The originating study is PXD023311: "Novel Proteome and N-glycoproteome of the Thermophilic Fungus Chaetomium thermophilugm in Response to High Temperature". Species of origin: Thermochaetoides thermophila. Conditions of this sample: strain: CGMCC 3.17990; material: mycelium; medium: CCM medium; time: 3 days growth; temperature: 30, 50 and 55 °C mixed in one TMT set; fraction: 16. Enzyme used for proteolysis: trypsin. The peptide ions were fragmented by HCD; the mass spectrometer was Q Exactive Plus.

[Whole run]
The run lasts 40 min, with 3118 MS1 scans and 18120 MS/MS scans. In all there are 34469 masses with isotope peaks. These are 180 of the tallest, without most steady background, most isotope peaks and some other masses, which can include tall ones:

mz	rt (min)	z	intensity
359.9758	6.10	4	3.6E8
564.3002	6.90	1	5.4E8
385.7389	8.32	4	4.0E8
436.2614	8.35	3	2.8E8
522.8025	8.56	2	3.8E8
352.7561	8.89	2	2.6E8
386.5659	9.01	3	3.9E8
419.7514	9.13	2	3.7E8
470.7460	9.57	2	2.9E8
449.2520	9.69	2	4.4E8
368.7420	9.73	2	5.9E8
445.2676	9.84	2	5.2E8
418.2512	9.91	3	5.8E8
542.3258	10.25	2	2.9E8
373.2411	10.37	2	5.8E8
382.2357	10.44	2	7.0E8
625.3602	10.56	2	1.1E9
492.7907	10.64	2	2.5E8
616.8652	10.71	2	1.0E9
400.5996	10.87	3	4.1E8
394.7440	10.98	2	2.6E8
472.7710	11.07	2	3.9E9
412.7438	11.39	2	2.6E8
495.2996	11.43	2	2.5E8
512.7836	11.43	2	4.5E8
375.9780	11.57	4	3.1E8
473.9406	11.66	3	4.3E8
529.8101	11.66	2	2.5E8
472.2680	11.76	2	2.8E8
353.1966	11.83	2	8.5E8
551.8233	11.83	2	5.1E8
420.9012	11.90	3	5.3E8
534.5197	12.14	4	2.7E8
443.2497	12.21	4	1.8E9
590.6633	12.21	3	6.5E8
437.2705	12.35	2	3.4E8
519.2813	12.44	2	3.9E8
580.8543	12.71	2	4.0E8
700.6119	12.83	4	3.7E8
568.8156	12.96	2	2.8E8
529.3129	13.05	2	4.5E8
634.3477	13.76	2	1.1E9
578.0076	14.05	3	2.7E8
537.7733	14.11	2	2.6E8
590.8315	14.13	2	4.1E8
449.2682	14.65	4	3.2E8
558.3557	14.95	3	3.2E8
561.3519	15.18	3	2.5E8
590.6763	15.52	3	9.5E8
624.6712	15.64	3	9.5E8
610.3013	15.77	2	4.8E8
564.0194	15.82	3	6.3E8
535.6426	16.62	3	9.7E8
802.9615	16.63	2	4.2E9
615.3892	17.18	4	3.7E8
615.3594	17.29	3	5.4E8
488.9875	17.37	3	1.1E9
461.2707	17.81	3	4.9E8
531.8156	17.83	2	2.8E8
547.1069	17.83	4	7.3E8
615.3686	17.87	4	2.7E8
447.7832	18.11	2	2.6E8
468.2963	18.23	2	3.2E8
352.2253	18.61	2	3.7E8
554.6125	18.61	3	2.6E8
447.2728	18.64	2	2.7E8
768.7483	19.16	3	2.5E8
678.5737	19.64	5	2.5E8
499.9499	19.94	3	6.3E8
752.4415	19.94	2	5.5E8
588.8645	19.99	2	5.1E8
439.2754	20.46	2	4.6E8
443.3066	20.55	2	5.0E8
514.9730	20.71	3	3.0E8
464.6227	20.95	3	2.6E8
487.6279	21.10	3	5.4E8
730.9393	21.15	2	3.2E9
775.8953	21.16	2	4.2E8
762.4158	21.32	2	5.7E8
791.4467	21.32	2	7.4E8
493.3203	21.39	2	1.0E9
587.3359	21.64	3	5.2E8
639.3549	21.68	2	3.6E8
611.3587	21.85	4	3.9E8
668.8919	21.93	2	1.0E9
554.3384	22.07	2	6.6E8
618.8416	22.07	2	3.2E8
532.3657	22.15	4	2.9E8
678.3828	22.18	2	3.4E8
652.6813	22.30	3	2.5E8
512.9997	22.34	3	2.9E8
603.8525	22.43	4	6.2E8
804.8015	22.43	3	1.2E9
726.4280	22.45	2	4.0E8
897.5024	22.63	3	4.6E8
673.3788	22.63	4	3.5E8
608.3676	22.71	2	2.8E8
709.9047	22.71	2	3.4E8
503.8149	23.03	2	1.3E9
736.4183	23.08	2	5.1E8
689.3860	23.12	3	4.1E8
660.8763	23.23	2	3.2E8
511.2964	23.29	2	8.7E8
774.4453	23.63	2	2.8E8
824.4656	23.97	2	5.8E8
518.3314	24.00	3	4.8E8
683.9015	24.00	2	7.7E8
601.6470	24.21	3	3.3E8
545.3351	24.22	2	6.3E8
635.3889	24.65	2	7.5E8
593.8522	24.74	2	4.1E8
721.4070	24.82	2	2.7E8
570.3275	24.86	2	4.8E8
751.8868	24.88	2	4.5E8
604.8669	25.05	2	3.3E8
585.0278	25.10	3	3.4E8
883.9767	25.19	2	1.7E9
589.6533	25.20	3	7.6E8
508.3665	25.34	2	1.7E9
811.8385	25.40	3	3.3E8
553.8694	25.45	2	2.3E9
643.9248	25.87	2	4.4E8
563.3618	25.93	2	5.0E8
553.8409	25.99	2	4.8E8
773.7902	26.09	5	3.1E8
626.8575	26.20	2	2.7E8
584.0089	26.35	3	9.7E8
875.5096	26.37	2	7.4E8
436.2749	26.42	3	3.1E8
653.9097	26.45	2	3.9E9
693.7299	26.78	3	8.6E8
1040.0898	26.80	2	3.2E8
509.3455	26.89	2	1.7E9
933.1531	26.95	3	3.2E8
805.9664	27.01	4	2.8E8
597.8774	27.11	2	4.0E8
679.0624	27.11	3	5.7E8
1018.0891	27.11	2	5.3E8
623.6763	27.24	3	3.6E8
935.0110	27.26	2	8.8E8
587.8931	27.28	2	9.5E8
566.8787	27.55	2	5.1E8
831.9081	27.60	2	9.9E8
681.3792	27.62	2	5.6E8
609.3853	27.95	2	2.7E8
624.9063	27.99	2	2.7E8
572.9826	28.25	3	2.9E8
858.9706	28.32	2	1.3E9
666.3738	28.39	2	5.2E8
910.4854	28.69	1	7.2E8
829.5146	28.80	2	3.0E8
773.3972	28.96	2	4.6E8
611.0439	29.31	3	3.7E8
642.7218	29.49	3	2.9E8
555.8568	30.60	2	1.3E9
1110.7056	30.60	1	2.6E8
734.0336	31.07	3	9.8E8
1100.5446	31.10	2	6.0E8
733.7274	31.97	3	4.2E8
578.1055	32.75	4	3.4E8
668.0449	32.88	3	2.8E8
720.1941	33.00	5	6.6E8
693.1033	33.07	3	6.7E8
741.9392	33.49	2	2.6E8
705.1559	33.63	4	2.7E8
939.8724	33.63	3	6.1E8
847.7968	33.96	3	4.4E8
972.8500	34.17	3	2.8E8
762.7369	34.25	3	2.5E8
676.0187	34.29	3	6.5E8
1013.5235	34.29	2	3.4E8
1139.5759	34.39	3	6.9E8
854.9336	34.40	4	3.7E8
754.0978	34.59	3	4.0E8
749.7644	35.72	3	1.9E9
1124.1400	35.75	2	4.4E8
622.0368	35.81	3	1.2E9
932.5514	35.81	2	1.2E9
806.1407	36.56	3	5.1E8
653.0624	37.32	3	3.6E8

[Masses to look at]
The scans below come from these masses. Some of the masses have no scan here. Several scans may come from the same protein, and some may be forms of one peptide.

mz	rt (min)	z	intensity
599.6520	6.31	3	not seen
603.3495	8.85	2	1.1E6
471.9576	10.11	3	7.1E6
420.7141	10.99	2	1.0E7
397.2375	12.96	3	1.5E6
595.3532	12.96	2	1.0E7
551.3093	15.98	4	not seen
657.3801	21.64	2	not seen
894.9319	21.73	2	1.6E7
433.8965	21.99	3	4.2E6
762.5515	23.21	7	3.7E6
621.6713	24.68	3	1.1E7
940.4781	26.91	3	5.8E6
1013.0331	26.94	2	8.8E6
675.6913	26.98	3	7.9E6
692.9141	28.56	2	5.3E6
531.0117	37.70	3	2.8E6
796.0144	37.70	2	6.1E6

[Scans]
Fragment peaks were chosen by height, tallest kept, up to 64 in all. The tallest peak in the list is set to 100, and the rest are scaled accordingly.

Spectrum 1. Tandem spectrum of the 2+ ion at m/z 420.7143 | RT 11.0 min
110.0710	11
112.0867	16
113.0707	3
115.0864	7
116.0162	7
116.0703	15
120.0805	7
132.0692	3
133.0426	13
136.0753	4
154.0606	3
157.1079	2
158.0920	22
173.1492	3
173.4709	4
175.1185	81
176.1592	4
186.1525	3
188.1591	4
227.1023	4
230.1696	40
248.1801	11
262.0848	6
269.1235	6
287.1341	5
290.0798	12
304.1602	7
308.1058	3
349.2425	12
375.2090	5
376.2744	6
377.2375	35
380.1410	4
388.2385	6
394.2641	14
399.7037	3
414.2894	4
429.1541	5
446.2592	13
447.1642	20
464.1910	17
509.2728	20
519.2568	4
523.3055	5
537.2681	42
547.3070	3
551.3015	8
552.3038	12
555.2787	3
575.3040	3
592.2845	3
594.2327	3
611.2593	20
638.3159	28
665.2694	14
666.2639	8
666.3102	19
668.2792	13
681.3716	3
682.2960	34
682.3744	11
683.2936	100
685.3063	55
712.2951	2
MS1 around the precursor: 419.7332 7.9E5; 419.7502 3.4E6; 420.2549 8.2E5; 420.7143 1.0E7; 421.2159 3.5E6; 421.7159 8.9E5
Possible identities: unassigned

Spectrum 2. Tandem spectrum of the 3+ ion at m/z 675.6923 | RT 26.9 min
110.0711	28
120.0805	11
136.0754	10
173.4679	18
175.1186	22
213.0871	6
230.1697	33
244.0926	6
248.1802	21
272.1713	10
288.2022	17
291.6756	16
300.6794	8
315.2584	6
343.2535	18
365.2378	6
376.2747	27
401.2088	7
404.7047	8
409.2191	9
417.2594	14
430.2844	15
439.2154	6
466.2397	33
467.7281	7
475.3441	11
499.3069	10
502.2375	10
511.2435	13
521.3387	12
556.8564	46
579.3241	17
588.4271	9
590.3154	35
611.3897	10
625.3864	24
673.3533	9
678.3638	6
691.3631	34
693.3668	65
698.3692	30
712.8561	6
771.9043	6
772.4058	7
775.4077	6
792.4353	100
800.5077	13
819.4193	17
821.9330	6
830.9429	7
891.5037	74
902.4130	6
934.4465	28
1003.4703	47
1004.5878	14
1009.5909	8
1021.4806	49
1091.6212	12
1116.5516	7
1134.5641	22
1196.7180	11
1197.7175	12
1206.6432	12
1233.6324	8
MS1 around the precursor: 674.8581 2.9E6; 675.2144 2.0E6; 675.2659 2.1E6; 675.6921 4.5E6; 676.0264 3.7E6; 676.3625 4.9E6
Possible identities:
- (tmt)-LSC(cam)TQDSLVVNLGYAR (0.99)
Fragment annotation:
ion	m/z
y1	175.1186
y3	409.2191
y4	466.2397
y5	579.3241
y6	693.3668
y7	792.4353
y8	891.5037
y9	1004.5878
y10	1091.6212
y11	1206.6432
b1	343.2535
b2	430.2844
b3	590.3154
b4	691.3631
b5	819.4193
b6	934.4465
b7	1021.4806
b8	1134.5641
b9	1233.6324
y7-NH3	775.4077
b4-H2O	673.3533
b7-H2O	1003.4703
b8-H2O	1116.5516
a1	315.2584
internal QD	244.0926
imm(Y)	136.0754
cleaved tag	230.1697

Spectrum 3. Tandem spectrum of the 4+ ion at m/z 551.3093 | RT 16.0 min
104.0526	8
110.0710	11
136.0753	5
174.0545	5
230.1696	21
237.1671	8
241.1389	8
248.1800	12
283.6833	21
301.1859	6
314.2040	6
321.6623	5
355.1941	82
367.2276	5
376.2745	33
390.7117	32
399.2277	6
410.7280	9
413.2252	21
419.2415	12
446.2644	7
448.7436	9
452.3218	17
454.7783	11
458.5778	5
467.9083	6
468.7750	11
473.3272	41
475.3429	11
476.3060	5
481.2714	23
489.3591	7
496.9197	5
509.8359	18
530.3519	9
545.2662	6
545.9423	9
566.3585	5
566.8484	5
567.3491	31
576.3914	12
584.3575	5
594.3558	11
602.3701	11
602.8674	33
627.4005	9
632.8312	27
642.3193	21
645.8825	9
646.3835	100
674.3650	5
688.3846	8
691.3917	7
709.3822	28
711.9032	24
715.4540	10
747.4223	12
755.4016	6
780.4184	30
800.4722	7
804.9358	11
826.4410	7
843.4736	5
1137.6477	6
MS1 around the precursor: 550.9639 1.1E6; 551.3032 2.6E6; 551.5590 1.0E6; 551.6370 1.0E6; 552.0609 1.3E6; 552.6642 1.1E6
Possible identities:
- (tmt)-HGGIDAMSADD(cam)LK(tmt)K(tmt) (0.45)
Fragment annotation:
ion	m/z
y1	376.2745
y4^2+	509.8359
y5^2+	567.3491
y6^2+	602.8674
y7^2+	646.3835
y8^2+	711.9032
y9^2+	747.4223
y10^2+	804.9358
b1	367.2276
b3	481.2714
b3^2+	241.1389
b4	594.3558
b5	709.3822
b5^2+	355.1941
b6	780.4184
b6^2+	390.7117
a4	566.3585
imm(M)	104.0526
imm(H)	110.0710
cleaved tag	230.1696

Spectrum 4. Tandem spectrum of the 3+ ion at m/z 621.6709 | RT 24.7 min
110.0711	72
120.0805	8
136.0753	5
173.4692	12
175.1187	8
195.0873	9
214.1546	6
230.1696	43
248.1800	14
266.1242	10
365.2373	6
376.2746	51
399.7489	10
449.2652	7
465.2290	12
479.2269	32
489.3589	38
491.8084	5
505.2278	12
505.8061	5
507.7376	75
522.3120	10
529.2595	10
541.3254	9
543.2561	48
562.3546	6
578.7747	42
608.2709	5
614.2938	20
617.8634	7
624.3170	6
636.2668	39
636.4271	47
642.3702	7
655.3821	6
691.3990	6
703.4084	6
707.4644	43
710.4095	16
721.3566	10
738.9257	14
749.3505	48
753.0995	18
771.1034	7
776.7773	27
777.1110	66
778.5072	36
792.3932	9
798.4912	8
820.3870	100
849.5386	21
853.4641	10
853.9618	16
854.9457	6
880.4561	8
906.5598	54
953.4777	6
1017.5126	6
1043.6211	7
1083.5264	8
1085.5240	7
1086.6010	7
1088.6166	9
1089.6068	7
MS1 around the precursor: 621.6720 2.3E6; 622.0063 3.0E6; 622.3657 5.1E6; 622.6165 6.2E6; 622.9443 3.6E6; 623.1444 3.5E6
Possible identities:
- (tmt)-DC(cam)MIAHGAAAFLK(tmt) (0.99)
Fragment annotation:
ion	m/z
y1	376.2746
y2	489.3589
y3	636.4271
y4	707.4644
y5	778.5072
y6	849.5386
y7	906.5598
y8	1043.6211
y8^2+	522.3120
b2	505.2278
b3	636.2668
b4	749.3505
b5	820.3870
b6^2+	479.2269
b7^2+	507.7376
b8^2+	543.2561
b9^2+	578.7747
b10^2+	614.2938
a3	608.2709
a4	721.3566
a5	792.3932
internal HG	195.0873
internal AHG	266.1242
imm(H)	110.0711
imm(F)	120.0805
cleaved tag	230.1696

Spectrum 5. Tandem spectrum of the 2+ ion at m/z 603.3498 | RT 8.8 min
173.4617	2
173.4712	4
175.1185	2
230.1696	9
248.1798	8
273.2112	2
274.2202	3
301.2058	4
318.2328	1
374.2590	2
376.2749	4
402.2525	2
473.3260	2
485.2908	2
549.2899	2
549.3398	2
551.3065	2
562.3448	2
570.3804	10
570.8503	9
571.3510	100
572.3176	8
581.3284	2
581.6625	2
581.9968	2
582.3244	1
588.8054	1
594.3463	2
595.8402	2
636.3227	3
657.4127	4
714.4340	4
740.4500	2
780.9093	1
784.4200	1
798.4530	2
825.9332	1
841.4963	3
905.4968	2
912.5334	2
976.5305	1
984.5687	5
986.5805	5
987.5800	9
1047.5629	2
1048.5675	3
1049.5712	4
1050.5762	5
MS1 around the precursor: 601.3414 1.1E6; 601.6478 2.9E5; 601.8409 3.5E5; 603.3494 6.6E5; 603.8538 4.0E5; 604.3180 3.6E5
Possible identities:
- (tmt)-ATM(ox)SPPK(tmt) (0.99)
Fragment annotation:
ion	m/z
y1	376.2749
y2	473.3260
y3	570.3804
y4	657.4127
y6	905.4968
b1	301.2058
b2	402.2525
b3	549.2899
b4	636.3227
y5-CH4SO	740.4500
y6-CH4SO	841.4963
b3-CH4SO	485.2908
a1	273.2112
a2	374.2590
prec-CH4SO^2+	571.3510
prec-H2O^2+	594.3463
cleaved tag	230.1696

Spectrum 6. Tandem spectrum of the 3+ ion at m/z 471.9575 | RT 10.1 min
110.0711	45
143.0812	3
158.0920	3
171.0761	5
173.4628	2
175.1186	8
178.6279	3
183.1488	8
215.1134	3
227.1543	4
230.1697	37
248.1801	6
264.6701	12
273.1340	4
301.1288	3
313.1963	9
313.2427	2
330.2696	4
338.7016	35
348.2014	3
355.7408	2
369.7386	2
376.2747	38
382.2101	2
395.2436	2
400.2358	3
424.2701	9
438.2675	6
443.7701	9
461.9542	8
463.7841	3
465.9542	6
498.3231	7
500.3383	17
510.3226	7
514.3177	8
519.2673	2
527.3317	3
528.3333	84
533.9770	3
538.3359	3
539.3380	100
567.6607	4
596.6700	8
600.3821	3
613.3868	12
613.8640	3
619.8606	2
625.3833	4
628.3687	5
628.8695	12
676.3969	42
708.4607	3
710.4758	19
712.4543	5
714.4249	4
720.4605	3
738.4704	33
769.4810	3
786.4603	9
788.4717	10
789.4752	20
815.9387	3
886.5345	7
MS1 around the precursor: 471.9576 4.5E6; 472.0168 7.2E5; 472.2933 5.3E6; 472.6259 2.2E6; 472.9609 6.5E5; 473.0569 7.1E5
Possible identities:
- (tmt)-GQLPLYHK(tmt) (0.60)
Fragment annotation:
ion	m/z
y1	376.2747
y3	676.3969
y3^2+	338.7016
y4	789.4752
y4^2+	395.2436
y5	886.5345
y5^2+	443.7701
b3	528.3333
b4	625.3833
b5	738.4704
b3-H2O	510.3226
b5-H2O	720.4605
a3	500.3383
a5	710.4758
prec-H2O^3+	465.9542
internal YH-CO	273.1340
internal YH	301.1288
imm(H)	110.0711
cleaved tag	230.1697

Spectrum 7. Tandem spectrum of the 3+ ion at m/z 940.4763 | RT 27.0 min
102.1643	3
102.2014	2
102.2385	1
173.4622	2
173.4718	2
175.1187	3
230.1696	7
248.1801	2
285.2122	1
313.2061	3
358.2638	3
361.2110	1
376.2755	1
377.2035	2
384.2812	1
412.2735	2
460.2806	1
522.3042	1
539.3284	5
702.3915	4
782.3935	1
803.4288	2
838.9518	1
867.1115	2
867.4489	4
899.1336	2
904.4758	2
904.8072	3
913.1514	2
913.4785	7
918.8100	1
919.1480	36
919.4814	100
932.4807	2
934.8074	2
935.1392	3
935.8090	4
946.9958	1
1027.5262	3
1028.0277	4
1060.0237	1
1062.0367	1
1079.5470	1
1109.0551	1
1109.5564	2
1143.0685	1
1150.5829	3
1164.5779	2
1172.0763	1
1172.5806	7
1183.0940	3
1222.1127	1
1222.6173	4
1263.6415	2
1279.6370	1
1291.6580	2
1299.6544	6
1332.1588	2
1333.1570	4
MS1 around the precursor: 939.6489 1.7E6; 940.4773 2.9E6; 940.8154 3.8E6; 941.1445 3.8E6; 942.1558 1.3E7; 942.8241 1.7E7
Possible identities:
- (tmt)-M(ox)VPTK(tmt)PMC(cam)VEAFTEYPPLGR, carrying a sodium ion in place of a proton (+21.982 Da) at an undetermined site (0.35)
Fragment annotation:
ion	m/z
y1	175.1187
y5	539.3284
y6	702.3915
y8	932.4807
y9	1079.5470
y10	1150.5829
y18^2+	1172.5806
y19^2+	1222.1127
b1	377.2035
y5-NH3	522.3042
b2-CH4SO	412.2735
prec-CH4SO^3+	919.1480
prec-NH3^3+	934.8074
cleaved tag	230.1696
prec-CH4SO^3+ iso1	919.4814
prec-NH3^3+ iso1	935.1392

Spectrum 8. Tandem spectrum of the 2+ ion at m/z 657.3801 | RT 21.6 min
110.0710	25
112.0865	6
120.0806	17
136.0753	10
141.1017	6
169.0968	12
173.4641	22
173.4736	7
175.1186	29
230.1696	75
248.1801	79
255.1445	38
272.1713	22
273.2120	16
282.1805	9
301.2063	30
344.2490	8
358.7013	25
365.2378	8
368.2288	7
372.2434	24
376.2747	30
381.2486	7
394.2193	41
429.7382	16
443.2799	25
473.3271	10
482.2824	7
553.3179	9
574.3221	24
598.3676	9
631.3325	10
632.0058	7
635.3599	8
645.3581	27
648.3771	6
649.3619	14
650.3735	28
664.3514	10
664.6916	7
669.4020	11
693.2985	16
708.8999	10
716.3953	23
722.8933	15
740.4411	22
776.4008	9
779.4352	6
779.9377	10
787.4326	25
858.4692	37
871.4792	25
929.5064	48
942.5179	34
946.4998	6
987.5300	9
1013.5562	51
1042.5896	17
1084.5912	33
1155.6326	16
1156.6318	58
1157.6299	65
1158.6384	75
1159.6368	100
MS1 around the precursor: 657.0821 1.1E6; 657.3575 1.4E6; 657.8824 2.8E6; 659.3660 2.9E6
Possible identities:
- (tmt)-AAAMAAAAALPR (0.99)
Fragment annotation:
ion	m/z
y1	175.1186
y2	272.1713
y6	598.3676
y7	669.4020
y8	740.4411
y9	871.4792
y10	942.5179
y11	1013.5562
b1	301.2063
b2	372.2434
b3	443.2799
b4	574.3221
b5	645.3581
b6	716.3953
b7	787.4326
b8	858.4692
b9	929.5064
b10	1042.5896
y2-NH3	255.1445
y3-NH3	368.2288
a1	273.2120
a2	344.2490
prec-H2O^2+	648.3771
internal ALP	282.1805
imm(R-NH3)	112.0865
cleaved tag	230.1696

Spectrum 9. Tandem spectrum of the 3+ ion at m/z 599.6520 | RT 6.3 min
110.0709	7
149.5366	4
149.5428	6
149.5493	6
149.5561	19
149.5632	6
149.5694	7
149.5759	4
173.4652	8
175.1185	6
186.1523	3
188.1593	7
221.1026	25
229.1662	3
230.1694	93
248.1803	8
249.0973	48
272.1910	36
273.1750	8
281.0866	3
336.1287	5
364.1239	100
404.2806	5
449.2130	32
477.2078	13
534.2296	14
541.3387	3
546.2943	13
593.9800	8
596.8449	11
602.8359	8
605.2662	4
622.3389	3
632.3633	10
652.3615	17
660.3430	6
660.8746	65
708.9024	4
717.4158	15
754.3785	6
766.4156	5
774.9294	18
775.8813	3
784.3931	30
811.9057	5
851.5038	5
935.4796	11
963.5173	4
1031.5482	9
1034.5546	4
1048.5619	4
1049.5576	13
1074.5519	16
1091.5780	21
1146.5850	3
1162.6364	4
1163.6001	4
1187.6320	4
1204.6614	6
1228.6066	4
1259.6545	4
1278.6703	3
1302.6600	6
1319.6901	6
Possible identities: no reliable match

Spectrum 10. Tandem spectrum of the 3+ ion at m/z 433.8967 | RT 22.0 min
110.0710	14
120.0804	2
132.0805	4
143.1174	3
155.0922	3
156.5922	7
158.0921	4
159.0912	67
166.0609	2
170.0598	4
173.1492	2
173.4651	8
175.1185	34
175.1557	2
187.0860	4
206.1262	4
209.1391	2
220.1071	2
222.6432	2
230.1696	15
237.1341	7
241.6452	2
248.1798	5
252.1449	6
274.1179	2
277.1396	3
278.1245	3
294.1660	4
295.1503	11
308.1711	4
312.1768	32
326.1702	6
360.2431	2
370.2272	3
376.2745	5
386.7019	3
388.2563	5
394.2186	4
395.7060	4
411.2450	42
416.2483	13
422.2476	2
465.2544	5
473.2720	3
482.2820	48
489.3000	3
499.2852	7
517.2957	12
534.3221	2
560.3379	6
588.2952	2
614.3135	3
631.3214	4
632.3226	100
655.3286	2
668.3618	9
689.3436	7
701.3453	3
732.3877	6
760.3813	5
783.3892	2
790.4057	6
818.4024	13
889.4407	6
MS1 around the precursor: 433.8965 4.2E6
Possible identities:
- (tmt)-WTDWAVHR (0.99)
Fragment annotation:
ion	m/z
y1	175.1185
y2	312.1768
y2^2+	156.5922
y3	411.2450
y3^2+	206.1262
y4	482.2820
y4^2+	241.6452
y5	668.3618
y6	783.3892
b1	416.2483
b2	517.2957
b3	632.3226
b4	818.4024
b5	889.4407
y1-NH3	158.0921
y2-H2O	294.1660
y2-NH3	295.1503
y3-NH3	394.2186
y4-NH3	465.2544
y5-NH3^2+	326.1702
b2-H2O	499.2852
b3-H2O	614.3135
a1	388.2563
a2	489.3000
a4	790.4057
internal VH-CO	209.1391
internal VH	237.1341
internal AVH	308.1711
imm(H)	110.0710
imm(W)	159.0912
cleaved tag	230.1696

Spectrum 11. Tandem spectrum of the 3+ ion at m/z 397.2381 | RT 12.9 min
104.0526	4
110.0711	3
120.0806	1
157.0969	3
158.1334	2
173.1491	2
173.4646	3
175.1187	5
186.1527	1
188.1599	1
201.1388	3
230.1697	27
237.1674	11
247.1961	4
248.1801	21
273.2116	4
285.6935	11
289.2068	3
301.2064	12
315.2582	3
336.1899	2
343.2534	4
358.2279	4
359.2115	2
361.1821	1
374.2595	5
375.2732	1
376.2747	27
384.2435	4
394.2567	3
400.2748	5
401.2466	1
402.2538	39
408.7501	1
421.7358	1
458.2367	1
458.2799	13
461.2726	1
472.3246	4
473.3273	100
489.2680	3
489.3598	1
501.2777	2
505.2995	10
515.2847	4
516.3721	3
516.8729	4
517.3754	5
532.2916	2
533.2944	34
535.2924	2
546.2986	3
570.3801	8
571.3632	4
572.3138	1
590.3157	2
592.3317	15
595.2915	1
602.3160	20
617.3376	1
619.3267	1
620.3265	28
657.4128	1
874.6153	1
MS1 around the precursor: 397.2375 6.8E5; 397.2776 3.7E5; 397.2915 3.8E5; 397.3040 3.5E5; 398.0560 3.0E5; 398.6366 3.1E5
Against scan 5, the neutral mass is about 15.99 Da lighter. Shared peaks include scan 5's b1, b2, y1, y2, y3 and y4. Shifted by that mass: that scan's b3 to 533.2944, b4 to 620.3265.
Possible identities:
- (tmt)-ATMSPPK(tmt) (0.99)
Fragment annotation:
ion	m/z
y1	376.2747
y2	473.3273
y2^2+	237.1674
y3	570.3801
y3^2+	285.6935
y4	657.4128
b1	301.2064
b2	402.2538
b3	533.2944
b4	620.3265
b2-H2O	384.2435
b3-H2O	515.2847
b4-H2O	602.3160
a1	273.2116
a2	374.2595
a3	505.2995
a4	592.3317
imm(M)	104.0526
cleaved tag	230.1697

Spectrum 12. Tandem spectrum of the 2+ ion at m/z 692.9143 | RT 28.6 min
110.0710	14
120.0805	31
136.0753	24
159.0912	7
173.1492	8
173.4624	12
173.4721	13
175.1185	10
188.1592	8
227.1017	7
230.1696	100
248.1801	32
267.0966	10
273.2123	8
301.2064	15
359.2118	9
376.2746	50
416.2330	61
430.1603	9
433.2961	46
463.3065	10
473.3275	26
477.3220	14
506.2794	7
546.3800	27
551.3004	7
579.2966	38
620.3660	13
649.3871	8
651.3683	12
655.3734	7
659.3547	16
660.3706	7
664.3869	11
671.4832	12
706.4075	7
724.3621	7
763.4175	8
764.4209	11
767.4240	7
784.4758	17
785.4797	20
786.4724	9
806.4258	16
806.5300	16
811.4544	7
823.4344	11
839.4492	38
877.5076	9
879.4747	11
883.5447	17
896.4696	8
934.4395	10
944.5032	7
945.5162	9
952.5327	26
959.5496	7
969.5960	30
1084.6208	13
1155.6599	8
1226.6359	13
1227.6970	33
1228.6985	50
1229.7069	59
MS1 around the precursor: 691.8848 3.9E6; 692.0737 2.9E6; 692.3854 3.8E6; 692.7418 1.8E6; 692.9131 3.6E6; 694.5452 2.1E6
Possible identities:
- (tmt)-ADYIFLGK(tmt) (0.99)
Fragment annotation:
ion	m/z
y1	376.2746
y2	433.2961
y3	546.3800
y5	806.5300
y6	969.5960
y7	1084.6208
b1	301.2064
b2	416.2330
b3	579.2966
b5	839.4492
b6	952.5327
a1	273.2123
a3	551.3004
a5	811.4544
imm(F)	120.0805
imm(Y)	136.0753
cleaved tag	230.1696

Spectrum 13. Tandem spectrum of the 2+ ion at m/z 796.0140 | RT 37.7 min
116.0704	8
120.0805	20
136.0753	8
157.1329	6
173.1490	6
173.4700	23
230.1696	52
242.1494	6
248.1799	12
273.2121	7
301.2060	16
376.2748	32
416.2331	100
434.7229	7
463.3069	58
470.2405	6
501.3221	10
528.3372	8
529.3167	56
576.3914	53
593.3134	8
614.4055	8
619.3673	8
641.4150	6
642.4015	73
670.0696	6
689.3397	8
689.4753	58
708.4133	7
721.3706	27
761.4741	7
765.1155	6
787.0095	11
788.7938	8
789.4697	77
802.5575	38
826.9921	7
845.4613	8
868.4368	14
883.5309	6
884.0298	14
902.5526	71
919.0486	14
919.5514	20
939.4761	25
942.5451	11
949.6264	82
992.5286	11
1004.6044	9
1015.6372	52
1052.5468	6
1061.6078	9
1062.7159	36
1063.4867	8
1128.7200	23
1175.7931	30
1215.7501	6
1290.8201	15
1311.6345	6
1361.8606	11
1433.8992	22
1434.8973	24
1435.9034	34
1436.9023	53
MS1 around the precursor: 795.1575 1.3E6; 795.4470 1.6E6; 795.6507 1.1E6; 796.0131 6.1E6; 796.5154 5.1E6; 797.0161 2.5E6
Possible identities:
- (tmt)-ADIIFIILSK(tmt) (0.99)
Fragment annotation:
ion	m/z
y1	376.2748
y2	463.3069
y3	576.3914
y4	689.4753
y5	802.5575
y6	949.6264
y7	1062.7159
y8	1175.7931
y9	1290.8201
b1	301.2060
b2	416.2331
b3	529.3167
b4	642.4015
b5	789.4697
b6	902.5526
b7	1015.6372
b8	1128.7200
b9	1215.7501
a1	273.2121
a3	501.3221
a4	614.4055
a5	761.4741
prec-H2O^2+	787.0095
imm(F)	120.0805
cleaved tag	230.1696

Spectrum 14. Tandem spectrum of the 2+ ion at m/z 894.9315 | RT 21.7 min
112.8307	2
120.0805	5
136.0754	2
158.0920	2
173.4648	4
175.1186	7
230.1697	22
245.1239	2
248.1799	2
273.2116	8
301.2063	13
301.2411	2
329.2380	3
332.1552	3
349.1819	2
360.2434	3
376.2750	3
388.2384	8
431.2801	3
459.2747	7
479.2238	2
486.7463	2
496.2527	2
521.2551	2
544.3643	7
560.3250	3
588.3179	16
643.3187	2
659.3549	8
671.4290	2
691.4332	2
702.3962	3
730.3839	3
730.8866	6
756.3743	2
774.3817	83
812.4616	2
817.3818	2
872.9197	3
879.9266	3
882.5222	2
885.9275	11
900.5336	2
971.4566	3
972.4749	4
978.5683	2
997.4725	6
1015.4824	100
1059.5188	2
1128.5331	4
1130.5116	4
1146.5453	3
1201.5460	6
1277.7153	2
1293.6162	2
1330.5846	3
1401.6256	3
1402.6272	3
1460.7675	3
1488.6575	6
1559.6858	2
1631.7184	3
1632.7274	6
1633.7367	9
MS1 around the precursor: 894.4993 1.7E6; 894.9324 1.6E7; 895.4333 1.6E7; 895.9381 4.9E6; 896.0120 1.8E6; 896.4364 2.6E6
Possible identities:
- (tmt)-ASAEADPTSSFFSSR (0.99)
Fragment annotation:
ion	m/z
y1	175.1186
y3	349.1819
y4	496.2527
y5	643.3187
y7	817.3818
y9	1015.4824
y10	1130.5116
y11	1201.5460
y12	1330.5846
y13	1401.6256
y14	1488.6575
b1	301.2063
b2	388.2384
b3	459.2747
b4	588.3179
b5	659.3549
b6	774.3817
b8	972.4749
b9	1059.5188
b10	1146.5453
b11	1293.6162
y1-NH3	158.0920
y2-NH3	245.1239
y3-NH3	332.1552
y4-NH3	479.2238
y9-H2O	997.4725
b6-H2O	756.3743
b10-H2O	1128.5331
a1	273.2116
a2	360.2434
a3	431.2801
a4	560.3250
prec-H2O^2+	885.9275
imm(F)	120.0805
cleaved tag	230.1697
y13 iso1	1402.6272

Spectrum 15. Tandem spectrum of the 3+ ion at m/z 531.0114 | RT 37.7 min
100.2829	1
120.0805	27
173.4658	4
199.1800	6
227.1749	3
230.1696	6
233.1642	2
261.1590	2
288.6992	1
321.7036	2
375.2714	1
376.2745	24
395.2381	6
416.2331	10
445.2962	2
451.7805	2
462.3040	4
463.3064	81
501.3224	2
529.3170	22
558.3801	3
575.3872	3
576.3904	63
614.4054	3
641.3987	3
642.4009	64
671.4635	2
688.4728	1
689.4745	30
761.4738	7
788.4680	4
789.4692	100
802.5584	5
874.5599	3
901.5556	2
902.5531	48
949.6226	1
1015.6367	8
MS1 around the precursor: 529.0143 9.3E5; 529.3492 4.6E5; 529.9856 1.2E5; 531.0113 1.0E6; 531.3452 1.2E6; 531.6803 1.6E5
The same neutral mass as scan 13, in a different charge state and at about the same time. Shared peaks include scan 13's b6, b7, y1, y2, y3, y4, y5 and y6.
Possible identities:
- (tmt)-ADIIFIILSK(tmt) (0.99)
Fragment annotation:
ion	m/z
y1	376.2745
y2	463.3064
y3	576.3904
y3^2+	288.6992
y4	689.4745
y5	802.5584
y6	949.6226
b2	416.2331
b3	529.3170
b4	642.4009
b5	789.4692
b6	902.5531
b7	1015.6367
y2-H2O	445.2962
y3-H2O	558.3801
y4-H2O	671.4635
a3	501.3224
a4	614.4054
a5	761.4738
a6	874.5599
internal II-CO	199.1800
internal II	227.1749
internal IF-CO	233.1642
internal IF	261.1590
imm(F)	120.0805
cleaved tag	230.1696

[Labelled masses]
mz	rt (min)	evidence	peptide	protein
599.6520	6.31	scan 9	unknown	-
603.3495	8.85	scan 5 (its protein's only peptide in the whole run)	(tmt)-ATM(ox)SPPK(tmt)	Ribosomal protein (G0S4Z9) (rests on one peptide)
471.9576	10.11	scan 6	(tmt)-GQLPLYHK(tmt) (uncertain)	-
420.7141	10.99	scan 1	unknown	-
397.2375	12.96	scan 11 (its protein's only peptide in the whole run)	(tmt)-ATMSPPK(tmt)	Ribosomal protein (G0S4Z9) (rests on one peptide)
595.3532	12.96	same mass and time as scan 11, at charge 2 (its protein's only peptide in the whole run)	(tmt)-ATMSPPK(tmt)	Ribosomal protein (G0S4Z9) (rests on one peptide)
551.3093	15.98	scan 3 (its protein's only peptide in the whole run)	(tmt)-HGGIDAMSADD(cam)LK(tmt)K(tmt) (only a guess)	Ribosomal protein (G0S4Z9), if the peptide is right (rests on one peptide)
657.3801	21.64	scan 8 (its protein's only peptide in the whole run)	(tmt)-AAAMAAAAALPR	Disintegrin and metalloproteinase domain-containing protein B (G0RZW0) (rests on one peptide)
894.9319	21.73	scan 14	(tmt)-ASAEADPTSSFFSSR	Hydrolase-like protein (G0S5R2)
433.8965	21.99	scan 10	(tmt)-WTDWAVHR	Hydrolase-like protein (G0S5R2)
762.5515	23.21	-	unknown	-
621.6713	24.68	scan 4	(tmt)-DC(cam)MIAHGAAAFLK(tmt)	DNA-directed RNA polymerase subunit beta (G0S9E0)
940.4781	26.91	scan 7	(tmt)-M(ox)VPTK(tmt)PMC(cam)VEAFTEYPPLGR plus a sodium ion in place of a proton (+21.982 Da), site not determined (only a guess)	Elongation factor 1-alpha (G0S136), if the peptide is right
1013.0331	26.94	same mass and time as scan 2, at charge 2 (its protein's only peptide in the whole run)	(tmt)-LSC(cam)TQDSLVVNLGYAR	Carboxylic ester hydrolase (G0S4V4) (rests on one peptide)
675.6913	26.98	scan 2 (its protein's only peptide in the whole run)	(tmt)-LSC(cam)TQDSLVVNLGYAR	Carboxylic ester hydrolase (G0S4V4) (rests on one peptide)
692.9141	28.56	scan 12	(tmt)-ADYIFLGK(tmt)	DNA-directed RNA polymerase subunit beta (G0S9E0)
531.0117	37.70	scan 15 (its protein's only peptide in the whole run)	(tmt)-ADIIFIILSK(tmt)	6-phosphogluconate dehydrogenase NADP-binding domain-containing protein (G0S5H5) (rests on one peptide)
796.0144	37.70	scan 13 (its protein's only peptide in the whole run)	(tmt)-ADIIFIILSK(tmt)	6-phosphogluconate dehydrogenase NADP-binding domain-containing protein (G0S5H5) (rests on one peptide)

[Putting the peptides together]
- Scans 4 and 12: 2 peptides of DNA-directed RNA polymerase subunit beta (CTHT_0045510, G0S9E0, Chaetomium thermophilum). These scans cover residues 211-218 and 1196-1208 of its 1286 residues.
- Scans 10 and 14: 2 peptides of Hydrolase-like protein (CTHT_0025170, G0S5R2, Chaetomium thermophilum). These scans cover residues 70-84 and 236-243 of its 376 residues.